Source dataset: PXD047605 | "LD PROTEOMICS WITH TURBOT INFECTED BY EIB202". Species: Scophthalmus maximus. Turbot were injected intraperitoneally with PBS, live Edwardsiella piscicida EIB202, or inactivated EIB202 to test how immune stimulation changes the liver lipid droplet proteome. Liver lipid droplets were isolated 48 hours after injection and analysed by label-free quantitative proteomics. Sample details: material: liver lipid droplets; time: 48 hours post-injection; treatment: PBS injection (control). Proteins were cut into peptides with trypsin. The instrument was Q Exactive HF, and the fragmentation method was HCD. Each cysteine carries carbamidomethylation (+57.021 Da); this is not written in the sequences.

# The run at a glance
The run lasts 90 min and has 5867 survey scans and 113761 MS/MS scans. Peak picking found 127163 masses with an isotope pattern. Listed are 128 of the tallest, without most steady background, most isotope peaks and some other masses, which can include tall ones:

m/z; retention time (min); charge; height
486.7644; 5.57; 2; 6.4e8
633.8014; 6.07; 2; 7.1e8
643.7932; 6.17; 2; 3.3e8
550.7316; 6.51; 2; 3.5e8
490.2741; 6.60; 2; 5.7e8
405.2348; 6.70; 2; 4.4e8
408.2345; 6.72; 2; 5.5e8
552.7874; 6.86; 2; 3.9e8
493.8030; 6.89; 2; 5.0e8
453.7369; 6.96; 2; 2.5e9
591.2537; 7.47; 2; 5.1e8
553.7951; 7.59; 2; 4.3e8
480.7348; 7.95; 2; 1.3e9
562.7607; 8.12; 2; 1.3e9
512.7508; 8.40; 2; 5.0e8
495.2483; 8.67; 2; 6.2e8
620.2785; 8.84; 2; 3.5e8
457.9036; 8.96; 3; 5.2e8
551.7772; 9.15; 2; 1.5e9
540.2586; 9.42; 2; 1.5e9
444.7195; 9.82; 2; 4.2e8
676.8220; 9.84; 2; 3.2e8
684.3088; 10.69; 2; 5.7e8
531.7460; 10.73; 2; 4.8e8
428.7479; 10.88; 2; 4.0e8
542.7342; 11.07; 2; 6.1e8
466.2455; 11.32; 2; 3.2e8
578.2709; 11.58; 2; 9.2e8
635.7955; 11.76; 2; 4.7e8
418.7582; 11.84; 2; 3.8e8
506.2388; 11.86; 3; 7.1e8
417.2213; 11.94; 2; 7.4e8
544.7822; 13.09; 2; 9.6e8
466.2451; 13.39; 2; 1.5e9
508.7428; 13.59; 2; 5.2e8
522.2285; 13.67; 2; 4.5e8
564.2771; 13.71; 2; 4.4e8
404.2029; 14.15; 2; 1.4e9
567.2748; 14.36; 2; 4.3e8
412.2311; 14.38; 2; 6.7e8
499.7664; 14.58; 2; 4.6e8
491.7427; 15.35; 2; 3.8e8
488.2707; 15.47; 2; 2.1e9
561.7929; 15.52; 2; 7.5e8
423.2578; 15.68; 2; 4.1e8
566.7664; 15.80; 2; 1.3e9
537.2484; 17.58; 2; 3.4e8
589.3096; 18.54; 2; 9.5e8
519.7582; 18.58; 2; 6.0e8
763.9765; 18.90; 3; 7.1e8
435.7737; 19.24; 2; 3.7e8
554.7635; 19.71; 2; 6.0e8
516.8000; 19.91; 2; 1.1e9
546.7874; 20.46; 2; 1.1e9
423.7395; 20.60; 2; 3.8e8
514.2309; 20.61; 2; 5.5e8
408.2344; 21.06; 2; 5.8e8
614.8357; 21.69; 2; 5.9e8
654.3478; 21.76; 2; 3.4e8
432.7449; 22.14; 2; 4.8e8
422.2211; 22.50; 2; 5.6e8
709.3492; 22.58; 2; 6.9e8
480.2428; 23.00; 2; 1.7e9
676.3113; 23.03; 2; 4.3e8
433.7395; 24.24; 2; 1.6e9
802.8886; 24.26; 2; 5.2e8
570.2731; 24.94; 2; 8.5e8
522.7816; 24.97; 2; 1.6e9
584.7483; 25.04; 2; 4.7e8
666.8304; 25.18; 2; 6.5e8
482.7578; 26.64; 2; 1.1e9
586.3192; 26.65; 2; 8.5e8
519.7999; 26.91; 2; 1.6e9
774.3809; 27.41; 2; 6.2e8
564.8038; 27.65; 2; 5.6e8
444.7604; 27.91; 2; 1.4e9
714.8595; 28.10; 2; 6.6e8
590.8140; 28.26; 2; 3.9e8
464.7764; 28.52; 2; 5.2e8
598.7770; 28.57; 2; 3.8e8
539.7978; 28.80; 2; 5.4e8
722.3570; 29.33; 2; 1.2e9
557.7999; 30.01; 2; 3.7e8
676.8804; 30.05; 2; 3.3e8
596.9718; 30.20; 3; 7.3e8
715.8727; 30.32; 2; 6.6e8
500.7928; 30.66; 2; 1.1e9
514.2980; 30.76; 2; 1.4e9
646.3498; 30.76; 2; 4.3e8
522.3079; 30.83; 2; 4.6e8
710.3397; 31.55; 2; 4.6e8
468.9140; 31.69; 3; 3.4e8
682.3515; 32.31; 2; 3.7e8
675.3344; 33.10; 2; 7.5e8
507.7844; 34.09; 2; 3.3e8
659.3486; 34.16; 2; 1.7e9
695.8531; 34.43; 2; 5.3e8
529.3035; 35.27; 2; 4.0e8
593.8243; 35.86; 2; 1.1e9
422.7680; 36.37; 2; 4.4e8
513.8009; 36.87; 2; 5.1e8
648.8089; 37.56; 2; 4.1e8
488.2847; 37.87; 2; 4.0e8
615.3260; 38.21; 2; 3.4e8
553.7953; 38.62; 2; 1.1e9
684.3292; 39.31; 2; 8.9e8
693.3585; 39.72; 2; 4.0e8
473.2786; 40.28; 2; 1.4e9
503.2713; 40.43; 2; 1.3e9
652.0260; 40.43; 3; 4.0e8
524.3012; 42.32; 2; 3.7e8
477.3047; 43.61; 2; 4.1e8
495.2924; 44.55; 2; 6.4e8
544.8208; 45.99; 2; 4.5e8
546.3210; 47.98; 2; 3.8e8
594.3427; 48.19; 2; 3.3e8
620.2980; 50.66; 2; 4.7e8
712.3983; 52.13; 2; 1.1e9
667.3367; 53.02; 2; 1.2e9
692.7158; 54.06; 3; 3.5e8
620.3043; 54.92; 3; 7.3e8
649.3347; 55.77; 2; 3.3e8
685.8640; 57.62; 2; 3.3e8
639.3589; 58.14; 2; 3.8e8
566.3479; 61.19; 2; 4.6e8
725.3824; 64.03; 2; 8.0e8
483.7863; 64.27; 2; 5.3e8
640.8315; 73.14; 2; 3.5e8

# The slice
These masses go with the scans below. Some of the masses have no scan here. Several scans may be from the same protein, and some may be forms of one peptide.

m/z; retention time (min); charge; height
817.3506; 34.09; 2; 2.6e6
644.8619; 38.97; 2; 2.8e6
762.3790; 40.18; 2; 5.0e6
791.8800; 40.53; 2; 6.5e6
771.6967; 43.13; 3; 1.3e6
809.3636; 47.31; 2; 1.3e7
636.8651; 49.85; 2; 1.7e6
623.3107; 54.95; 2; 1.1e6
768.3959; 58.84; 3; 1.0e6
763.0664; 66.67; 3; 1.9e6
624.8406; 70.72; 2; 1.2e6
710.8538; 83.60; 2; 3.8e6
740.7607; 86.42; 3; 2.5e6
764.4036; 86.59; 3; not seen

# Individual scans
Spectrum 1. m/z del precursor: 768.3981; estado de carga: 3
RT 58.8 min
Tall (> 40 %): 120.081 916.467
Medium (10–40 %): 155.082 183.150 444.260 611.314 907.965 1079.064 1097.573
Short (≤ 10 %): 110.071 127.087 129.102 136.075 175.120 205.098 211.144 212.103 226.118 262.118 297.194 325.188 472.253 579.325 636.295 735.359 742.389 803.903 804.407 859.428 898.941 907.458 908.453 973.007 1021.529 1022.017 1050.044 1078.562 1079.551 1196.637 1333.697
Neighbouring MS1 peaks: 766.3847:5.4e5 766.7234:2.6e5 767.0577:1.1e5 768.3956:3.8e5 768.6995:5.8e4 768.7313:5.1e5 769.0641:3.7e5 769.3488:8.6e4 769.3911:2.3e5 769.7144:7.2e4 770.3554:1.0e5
Marked peaks: none
Candidates: unidentified

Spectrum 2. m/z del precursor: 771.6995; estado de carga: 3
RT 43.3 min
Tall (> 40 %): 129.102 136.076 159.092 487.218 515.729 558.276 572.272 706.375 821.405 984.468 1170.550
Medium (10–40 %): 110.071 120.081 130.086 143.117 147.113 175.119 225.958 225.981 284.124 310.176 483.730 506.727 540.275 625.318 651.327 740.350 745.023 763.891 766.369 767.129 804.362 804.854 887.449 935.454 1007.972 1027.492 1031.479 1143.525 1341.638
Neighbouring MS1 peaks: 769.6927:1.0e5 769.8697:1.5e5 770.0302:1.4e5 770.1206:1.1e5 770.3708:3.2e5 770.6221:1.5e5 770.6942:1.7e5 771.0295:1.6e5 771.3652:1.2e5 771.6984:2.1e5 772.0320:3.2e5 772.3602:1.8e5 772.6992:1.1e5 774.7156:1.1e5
Marked peaks: y1 +K at 147.113, y2 +Y at 310.176, y6 at 706.375, y7 +D at 821.405, y8 +Y at 984.468, y9 +W at 1170.550, b5 at 625.318, b8++ +M(ox)NS at 487.218, b9++ +G at 515.729, b10 +L at 1143.525, b10++ at 572.272, b13++ +WYD at 804.362, y1-H2O at 129.102, y1-NH3 at 130.086, y8-H2O++ at 483.730, b9-H2O++ at 506.727, internal-DPA at 284.124, immonium H at 110.071, immonium F at 120.081, immonium Y at 136.076, immonium W at 159.092
Candidates: {"RPSFHM(ox)NSGLWYDPADLYK": 0.99}

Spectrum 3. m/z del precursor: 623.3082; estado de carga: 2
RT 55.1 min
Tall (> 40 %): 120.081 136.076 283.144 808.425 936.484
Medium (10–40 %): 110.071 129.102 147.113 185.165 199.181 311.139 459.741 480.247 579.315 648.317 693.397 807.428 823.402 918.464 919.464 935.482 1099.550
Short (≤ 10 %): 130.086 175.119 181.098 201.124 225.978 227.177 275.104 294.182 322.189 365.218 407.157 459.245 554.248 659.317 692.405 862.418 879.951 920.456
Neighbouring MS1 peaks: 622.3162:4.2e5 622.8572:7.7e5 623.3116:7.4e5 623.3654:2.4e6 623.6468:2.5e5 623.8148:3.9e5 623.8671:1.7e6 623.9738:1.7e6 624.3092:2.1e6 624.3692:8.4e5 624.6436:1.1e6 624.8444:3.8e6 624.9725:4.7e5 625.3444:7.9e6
Marked peaks: y1 +K at 147.113, y2 +F at 294.182, y3 +A at 365.218, y4 +D at 480.247, y5 +V at 579.315, y6 +I at 692.405, y7 +D at 807.428, y8 +Q at 935.482, b2 +FY at 311.139, y1-H2O at 129.102, y1-NH3 at 130.086, y8-NH3 at 918.464, y8-H2O++ at 459.245, a2 at 283.144, internal-YQD at 407.157, immonium F at 120.081, immonium Y at 136.076
Candidates: {"FYQDIVDAFK": 0.99}

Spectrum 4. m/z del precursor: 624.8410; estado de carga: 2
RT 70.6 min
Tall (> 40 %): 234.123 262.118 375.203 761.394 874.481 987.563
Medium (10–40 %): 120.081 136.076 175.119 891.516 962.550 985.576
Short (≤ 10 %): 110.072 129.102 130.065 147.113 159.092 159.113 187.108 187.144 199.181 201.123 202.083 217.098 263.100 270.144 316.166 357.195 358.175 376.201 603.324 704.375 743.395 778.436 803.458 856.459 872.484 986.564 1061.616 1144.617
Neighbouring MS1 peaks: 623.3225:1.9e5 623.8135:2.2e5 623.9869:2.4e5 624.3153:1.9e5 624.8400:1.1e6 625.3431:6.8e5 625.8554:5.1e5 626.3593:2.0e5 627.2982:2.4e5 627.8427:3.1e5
Marked peaks: y1 +R at 175.119, y4 +WLE at 603.324, y5 +T at 704.375, y6 +G at 761.394, y7 +L at 874.481, y8 +L at 987.563, b2 +NF at 262.118, b3 +L at 375.203, y7-H2O at 856.459, b3-H2O at 357.195, b3-NH3 at 358.175, a2 at 234.123, immonium F at 120.081, immonium W at 159.092
Candidates: {"NFLLGTWLER": 0.99}
Likely co-fragmented peptide: STVAIFEILEK (2+, m/z 625.36): y1 at 147.113, y6 at 778.436, y7 at 891.516, y8 at 962.550, y9 at 1061.616

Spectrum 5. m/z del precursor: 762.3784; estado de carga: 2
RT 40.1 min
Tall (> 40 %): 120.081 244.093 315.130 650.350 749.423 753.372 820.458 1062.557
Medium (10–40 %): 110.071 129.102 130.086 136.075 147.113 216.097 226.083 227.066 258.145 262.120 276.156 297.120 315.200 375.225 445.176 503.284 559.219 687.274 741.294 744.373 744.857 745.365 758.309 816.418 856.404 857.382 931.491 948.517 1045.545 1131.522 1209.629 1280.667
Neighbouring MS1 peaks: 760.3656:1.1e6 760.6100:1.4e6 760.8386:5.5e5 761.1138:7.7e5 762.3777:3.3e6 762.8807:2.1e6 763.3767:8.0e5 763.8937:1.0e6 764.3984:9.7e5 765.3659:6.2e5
Marked peaks: y1 +K at 147.113, y2 +E at 276.156, y3 +V at 375.225, y4 +Q at 503.284, y5 +F at 650.350, y6 +V at 749.423, y7 +A at 820.458, y8 +Q at 948.517, y9 +N at 1062.557, y10 +F at 1209.629, y11 +A at 1280.667, b2 +QD at 244.093, b3 +A at 315.130, y1-H2O at 129.102, y1-NH3 at 130.086, y2-H2O at 258.145, y8-NH3 at 931.491, y9-NH3 at 1045.545, b2-H2O at 226.083, b2-NH3 at 227.066, b3-H2O at 297.120, b4-NH3 at 445.176, b5-NH3 at 559.219, b6-NH3 at 687.274, b7-NH3 at 758.309, b8-H2O at 856.404, b8-NH3 at 857.382, b10-H2O at 1131.522, a2 at 216.097, parent-H2O++ at 753.372, internal-FN at 262.120, immonium F at 120.081
Candidates: {"QDAFNQAVFQVEK": 0.99}

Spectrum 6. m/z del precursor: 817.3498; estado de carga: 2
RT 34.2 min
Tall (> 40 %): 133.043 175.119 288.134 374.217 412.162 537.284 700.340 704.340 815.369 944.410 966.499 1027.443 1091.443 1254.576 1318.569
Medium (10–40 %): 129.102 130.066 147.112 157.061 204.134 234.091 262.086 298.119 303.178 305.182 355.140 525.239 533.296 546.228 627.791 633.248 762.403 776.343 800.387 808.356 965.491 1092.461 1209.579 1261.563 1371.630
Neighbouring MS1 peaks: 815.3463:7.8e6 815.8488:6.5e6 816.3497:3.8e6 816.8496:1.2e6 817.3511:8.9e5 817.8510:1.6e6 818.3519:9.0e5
Marked peaks: y1 +R at 175.119, y2 +Q at 303.178, y3 +A at 374.217, y4 +Y at 537.284, y5 +Y at 700.340, y6 +D at 815.369, y7 +E at 944.410, y8 +M(ox) at 1091.443, y8++ at 546.228, y10 +GL at 1261.563, y11 +G at 1318.569, y8-CH4SO at 1027.443, y11-CH4SO at 1254.576, b2-H2O at 298.119, b3-H2O at 355.140, b4-H2O at 412.162, b5-H2O at 525.239, a2 at 288.134, parent-H2O++ at 808.356
Candidates: {"EWGGLM(ox)EDYYAQR": 0.99}

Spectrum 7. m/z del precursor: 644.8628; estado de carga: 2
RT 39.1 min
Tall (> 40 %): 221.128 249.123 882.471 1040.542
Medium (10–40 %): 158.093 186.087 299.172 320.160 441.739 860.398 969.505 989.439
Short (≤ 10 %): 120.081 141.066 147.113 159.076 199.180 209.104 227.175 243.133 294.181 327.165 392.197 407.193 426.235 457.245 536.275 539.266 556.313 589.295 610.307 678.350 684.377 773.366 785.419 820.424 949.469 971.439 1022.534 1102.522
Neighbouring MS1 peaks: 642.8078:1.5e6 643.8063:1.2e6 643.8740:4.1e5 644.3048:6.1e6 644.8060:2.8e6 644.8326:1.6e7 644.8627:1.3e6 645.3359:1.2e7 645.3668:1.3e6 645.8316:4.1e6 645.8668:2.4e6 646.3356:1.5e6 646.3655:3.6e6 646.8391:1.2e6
Marked peaks: y1 +K at 147.113, y6 at 678.350, y8 +AA at 820.424, y9 +E at 949.469, b2 +LI at 227.175, a2 at 199.180
Candidates: {"LIIEAAPSLM(ox)SK": 0.90}

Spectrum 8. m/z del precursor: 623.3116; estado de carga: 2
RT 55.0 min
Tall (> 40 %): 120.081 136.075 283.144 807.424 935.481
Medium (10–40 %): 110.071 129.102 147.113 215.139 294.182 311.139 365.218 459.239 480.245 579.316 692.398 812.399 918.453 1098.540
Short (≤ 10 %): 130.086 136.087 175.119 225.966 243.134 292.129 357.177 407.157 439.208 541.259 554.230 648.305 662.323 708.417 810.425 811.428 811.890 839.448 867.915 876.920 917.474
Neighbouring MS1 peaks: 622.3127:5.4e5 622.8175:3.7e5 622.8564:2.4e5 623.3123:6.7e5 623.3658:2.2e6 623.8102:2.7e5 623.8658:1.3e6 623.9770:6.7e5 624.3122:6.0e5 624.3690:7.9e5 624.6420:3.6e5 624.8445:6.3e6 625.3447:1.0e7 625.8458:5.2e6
The same precursor as scan 3 and at about the same time. The peaks in common include scan 3's y1, y2, y3, y4, y5, y6, y7 and y8.
Marked peaks: y1 +K at 147.113, y2 +F at 294.182, y3 +A at 365.218, y4 +D at 480.245, y5 +V at 579.316, y6 +I at 692.398, y7 +D at 807.424, y8 +Q at 935.481, y9 +Y at 1098.540, b2 +FY at 311.139, b4 +QD at 554.230, y1-H2O at 129.102, y1-NH3 at 130.086, y8-H2O at 917.474, y8-NH3 at 918.453, y8-H2O++ at 459.239, y9-NH3++ at 541.259, a2 at 283.144, internal-YQ at 292.129, internal-QDI at 357.177, internal-YQD at 407.157, immonium F at 120.081, immonium Y at 136.075
Candidates: {"FYQDIVDAFK": 0.99}

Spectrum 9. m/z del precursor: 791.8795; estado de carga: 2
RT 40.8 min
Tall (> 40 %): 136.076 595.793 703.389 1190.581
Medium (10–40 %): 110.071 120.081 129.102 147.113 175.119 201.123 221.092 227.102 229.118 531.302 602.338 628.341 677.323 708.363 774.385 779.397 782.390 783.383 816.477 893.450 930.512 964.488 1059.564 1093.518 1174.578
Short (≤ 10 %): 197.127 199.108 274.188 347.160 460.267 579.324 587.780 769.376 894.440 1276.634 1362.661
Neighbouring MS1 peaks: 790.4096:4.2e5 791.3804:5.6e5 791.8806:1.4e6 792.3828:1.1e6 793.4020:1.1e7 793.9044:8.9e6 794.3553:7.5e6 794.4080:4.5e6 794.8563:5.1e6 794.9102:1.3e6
Marked peaks: y1 +R at 175.119, y2 +V at 274.188, y3 +W at 460.267, y4 +A at 531.302, y5 +A at 602.338, y6 +T at 703.389, y7 +L at 816.477, y8 +N at 930.512, y9 +E at 1059.564, y10 +D at 1174.578, y12 +ST at 1362.661, b2 +YG at 221.092, immonium Y at 136.076
Candidates: {"YGSTDENLTAAWVR": 0.99}

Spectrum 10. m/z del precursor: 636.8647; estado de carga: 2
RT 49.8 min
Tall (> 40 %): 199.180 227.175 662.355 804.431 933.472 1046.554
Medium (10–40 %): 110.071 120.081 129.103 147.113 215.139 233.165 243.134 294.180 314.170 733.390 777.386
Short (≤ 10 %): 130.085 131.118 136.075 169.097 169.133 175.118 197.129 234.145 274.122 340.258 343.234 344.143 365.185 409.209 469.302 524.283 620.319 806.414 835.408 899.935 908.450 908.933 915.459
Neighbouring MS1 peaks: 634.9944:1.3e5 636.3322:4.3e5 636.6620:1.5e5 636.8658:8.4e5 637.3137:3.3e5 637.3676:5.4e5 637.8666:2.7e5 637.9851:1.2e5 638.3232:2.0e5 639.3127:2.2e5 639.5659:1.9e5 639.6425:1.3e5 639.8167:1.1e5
Relative to scan 7, the neutral mass is about 16.00 Da lighter. Recurring here: that scan's b2 and y1. Shifted by that mass: that scan's y6 to 662.355, y8 to 804.431, y9 to 933.472.
Marked peaks: y1 +K at 147.113, y2 +S at 234.145, y3 +M at 365.185, y6 +PSL at 662.355, y7 +A at 733.390, y8 +A at 804.431, y9 +E at 933.472, y10 +I at 1046.554, b2 +LI at 227.175, b3 +I at 340.258, b4 +E at 469.302, y1-H2O at 129.103, y1-NH3 at 130.085, y9-H2O at 915.459, a2 at 199.180, internal-AP at 169.097, internal-IE-CO at 215.139, internal-IE at 243.134, internal-IEA at 314.170
Candidates: {"LIIEAAPSLMSK": 0.99}

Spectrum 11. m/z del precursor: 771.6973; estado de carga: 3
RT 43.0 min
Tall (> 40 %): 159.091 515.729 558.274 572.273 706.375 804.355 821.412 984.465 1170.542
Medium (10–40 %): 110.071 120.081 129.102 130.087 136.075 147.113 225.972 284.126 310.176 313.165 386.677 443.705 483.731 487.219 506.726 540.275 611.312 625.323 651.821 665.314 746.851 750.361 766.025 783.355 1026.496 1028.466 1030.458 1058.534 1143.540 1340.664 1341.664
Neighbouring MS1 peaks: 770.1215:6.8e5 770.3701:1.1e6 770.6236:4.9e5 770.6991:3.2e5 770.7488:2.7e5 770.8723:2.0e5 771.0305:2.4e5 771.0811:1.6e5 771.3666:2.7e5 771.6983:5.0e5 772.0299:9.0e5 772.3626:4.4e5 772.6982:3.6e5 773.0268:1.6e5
Same precursor as scan 2 and at about the same time. The peaks in common include that scan's b10++, b13++, y1, y2, y6, y7, y8 and y9.
Marked peaks: y1 +K at 147.113, y2 +Y at 310.176, y6 at 706.375, y7 +D at 821.412, y8 +Y at 984.465, y9 +W at 1170.542, y11 +GL at 1340.664, b5 at 625.323, b5++ at 313.165, b6++ +M(ox) at 386.677, b7++ +N at 443.705, b8++ +S at 487.219, b9 +G at 1030.458, b9++ at 515.729, b10 +L at 1143.540, b10++ at 572.273, b11++ +W at 665.314, b12++ +Y at 746.851, b13++ +D at 804.355, y1-H2O at 129.102, y1-NH3 at 130.087, y8-H2O++ at 483.731, b9-H2O++ at 506.726, parent-CH4SO+++ at 750.361, parent-NH3+++ at 766.025, internal-DPA at 284.126, immonium H at 110.071, immonium F at 120.081, immonium Y at 136.075, immonium W at 159.091, y11 M+1 at 1341.664
Candidates: {"RPSFHM(ox)NSGLWYDPADLYK": 0.99}

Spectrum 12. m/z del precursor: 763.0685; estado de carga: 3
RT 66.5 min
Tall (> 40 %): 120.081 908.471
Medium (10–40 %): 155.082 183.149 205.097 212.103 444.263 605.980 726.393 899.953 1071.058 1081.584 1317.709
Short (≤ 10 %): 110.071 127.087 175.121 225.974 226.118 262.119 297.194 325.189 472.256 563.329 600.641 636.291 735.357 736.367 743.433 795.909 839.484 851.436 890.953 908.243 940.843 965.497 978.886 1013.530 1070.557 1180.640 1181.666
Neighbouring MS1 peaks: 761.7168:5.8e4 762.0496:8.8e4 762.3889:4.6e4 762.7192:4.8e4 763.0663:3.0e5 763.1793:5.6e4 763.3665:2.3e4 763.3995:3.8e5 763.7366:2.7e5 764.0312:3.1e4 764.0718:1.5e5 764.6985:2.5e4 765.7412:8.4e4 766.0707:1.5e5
Marked peaks: y1 +R at 175.121, y4 +LQF at 563.329, y5 +Y at 726.393, y6 +L at 839.484, y8 +NQ at 1081.584, y9 +V at 1180.640, y10 +H at 1317.709, y12++ +SW at 795.909, y14++ +PQ at 908.471, y16++ +PL at 1013.530, y18++ +GG at 1070.557, b2 +FG at 205.097, b3 +G at 262.119, b5 +PL at 472.256, y13-NH3++ at 851.436, y14-NH3++ at 899.953, a5 at 444.263, internal-GP-CO at 127.087, internal-GP at 155.082, internal-GGP at 212.103, internal-PQ at 226.118, internal-GGPL at 325.189, internal-PQSWH at 636.291, internal-PQSWHV at 735.357, immonium H at 110.071, immonium F at 120.081, y18++ M+1 at 1071.058
Candidates: {"FGGPLPQSWHVNQLYLQFR": 0.90}

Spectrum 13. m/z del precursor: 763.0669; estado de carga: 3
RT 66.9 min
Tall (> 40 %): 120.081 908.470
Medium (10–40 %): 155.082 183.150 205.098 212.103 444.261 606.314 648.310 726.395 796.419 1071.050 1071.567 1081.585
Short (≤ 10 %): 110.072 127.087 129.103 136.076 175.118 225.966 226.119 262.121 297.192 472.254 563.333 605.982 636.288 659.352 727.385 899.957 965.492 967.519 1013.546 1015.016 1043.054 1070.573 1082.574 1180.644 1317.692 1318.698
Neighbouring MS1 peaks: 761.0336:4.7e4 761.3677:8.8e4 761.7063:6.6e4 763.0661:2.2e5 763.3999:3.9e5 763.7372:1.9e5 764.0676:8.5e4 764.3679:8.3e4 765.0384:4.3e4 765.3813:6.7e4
The same precursor as scan 12 and at about the same time. Shared peaks include scan 12's y4, y5, y8, y9, y10, y14++, y16++ and y18++.
Marked peaks: y1 +R at 175.118, y4 +LQF at 563.333, y5 +Y at 726.395, y7 +QL at 967.519, y8 +N at 1081.585, y9 +V at 1180.644, y10 +H at 1317.692, y10++ at 659.352, y14++ at 908.470, y16++ +PL at 1013.546, y18++ +GG at 1070.573, b2 +FG at 205.098, b3 +G at 262.121, b5 +PL at 472.254, y14-NH3++ at 899.957, a5 at 444.261, internal-GP-CO at 127.087, internal-GP at 155.082, internal-GGP at 212.103, internal-PQ at 226.119, internal-PQSWH at 636.288, immonium H at 110.072, immonium F at 120.081, immonium Y at 136.076, y10 M+1 at 1318.698
Candidates: {"FGGPLPQSWHVNQLYLQFR": 0.99}

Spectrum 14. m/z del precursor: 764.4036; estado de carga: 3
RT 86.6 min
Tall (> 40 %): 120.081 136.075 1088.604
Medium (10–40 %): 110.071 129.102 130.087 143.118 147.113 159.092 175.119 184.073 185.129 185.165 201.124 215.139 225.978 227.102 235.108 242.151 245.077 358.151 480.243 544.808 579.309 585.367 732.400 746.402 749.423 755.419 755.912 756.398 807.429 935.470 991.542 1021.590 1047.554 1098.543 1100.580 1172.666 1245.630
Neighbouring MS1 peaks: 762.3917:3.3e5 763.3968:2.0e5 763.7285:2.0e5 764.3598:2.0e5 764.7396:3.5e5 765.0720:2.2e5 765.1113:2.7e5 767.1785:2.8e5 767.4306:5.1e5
Relative to scan 8, the neutral mass is about 1045.58 Da heavier. The peaks in common include that scan's y1, y4, y5, y7, y8 and y9.
Marked peaks: y1 +K at 147.113, y4 +DAF at 480.243, y5 +V at 579.309, y7 +DI at 807.429, y8 +Q at 935.470, y9 +Y at 1098.543, y10 +F at 1245.630, y1-H2O at 129.102, y1-NH3 at 130.087, immonium F at 120.081, immonium Y at 136.075
Candidates: {"QVLQVLTTYFYQDIVDAFK": 0.90}

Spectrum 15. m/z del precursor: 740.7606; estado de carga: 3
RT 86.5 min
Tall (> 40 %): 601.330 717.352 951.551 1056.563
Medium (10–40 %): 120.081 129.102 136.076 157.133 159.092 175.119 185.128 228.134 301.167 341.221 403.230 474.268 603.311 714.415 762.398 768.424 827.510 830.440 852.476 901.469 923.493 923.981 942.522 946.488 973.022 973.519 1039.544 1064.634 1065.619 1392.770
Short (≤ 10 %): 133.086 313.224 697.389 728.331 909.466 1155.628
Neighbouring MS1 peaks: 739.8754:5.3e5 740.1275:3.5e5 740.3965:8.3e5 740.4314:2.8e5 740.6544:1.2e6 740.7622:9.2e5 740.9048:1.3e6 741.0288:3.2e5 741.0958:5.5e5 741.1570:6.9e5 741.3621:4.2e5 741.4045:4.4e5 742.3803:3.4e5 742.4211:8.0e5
Marked peaks: y1 +R at 175.119, y5 at 601.330, y5++ at 301.167, y6 +L at 714.415, y8 +DL at 942.522, y9 +N at 1056.563, y10 +V at 1155.628, b9 at 852.476, b10 +V at 951.551, b11 +L at 1064.634, b14 +VND at 1392.770, y6-NH3 at 697.389, y9-NH3 at 1039.544, y15-NH3++ at 768.424
Candidates: {"LPELLTAGGVLVNDLLPELSR selected as M+1": 0.90}

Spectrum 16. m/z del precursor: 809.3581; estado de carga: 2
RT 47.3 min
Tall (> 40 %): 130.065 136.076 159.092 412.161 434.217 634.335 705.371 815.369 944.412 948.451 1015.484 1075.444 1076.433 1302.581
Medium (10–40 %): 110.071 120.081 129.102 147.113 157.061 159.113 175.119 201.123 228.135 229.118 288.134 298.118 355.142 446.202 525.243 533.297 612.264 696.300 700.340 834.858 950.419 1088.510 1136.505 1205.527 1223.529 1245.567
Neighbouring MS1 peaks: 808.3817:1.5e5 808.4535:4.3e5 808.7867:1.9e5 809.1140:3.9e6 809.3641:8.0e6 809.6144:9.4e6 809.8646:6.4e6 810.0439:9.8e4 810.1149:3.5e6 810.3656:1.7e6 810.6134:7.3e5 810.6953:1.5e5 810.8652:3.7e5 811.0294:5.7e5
Compared with scan 6, this peptide measures about 15.98 Da lighter. The peaks in common include scan 6's y1, y5, y6 and y7. Shifted by that mass: that scan's y8 to 1075.444, y10 to 1245.567, y11 to 1302.581.
Marked peaks: y1 +R at 175.119, y5 at 700.340, y6 +D at 815.369, y7 +E at 944.412, y8 +M at 1075.444, y10 +GL at 1245.567, y11 +G at 1302.581, b2-H2O at 298.118, b3-H2O at 355.142, b4-H2O at 412.161, b5-H2O at 525.243, a2 at 288.134, internal-GGL at 228.135, immonium Y at 136.076, immonium W at 159.092
Candidates: {"EWGGLMEDYYAQR": 0.99}
Likely co-fragmented peptide: VEFHHGDQWSPAYNLNWGM(ox)NEATVVCR (4+, m/z 809.11): b2 at 229.118, y3 at 434.217, y5 at 634.335, y6 at 705.371, b10 at 1223.529

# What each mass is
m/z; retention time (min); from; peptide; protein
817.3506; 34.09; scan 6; EWGGLM(ox)EDYYAQR; Alpha-N-acetylglucosaminidase (A0A6A4RQS9)
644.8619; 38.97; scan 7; LIIEAAPSLM(ox)SK; Alpha-N-acetylglucosaminidase (A0A6A4RQS9)
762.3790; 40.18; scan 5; QDAFNQAVFQVEK; Alpha-N-acetylglucosaminidase (A0A6A4RQS9)
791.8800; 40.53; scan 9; YGSTDENLTAAWVR; Alpha-N-acetylglucosaminidase (A0A6A4RQS9)
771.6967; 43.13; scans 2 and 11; RPSFHM(ox)NSGLWYDPADLYK; Alpha-N-acetylglucosaminidase (A0A6A4RQS9)
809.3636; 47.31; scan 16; EWGGLMEDYYAQR; Alpha-N-acetylglucosaminidase (A0A6A4RQS9)
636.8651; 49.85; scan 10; LIIEAAPSLMSK; Alpha-N-acetylglucosaminidase (A0A6A4RQS9)
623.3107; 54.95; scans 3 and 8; FYQDIVDAFK; Alpha-N-acetylglucosaminidase (A0A6A4RQS9)
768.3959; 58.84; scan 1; no label; -
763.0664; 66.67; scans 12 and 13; FGGPLPQSWHVNQLYLQFR; Alpha-N-acetylglucosaminidase (A0A6A4RQS9)
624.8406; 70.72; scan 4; NFLLGTWLER; Alpha-N-acetylglucosaminidase (A0A6A4RQS9)
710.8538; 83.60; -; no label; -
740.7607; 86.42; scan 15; LPELLTAGGVLVNDLLPELSR selected as M+1; Alpha-N-acetylglucosaminidase (A0A6A4RQS9)
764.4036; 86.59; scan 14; QVLQVLTTYFYQDIVDAFK; Alpha-N-acetylglucosaminidase (A0A6A4RQS9)

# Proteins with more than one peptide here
- Scans 2, 3, 4, 5, 6, 7, 8, 9, 10, 11, 12, 13, 14, 15 and 16: 10 peptides of Alpha-N-acetylglucosaminidase (F2P81_021897, A0A6A4RQS9). These scans cover residues 220-238, 492-505, 529-547, 551-562, 575-593, 597-617, 624-633, 671-683 and 703-715 of its 752 residues.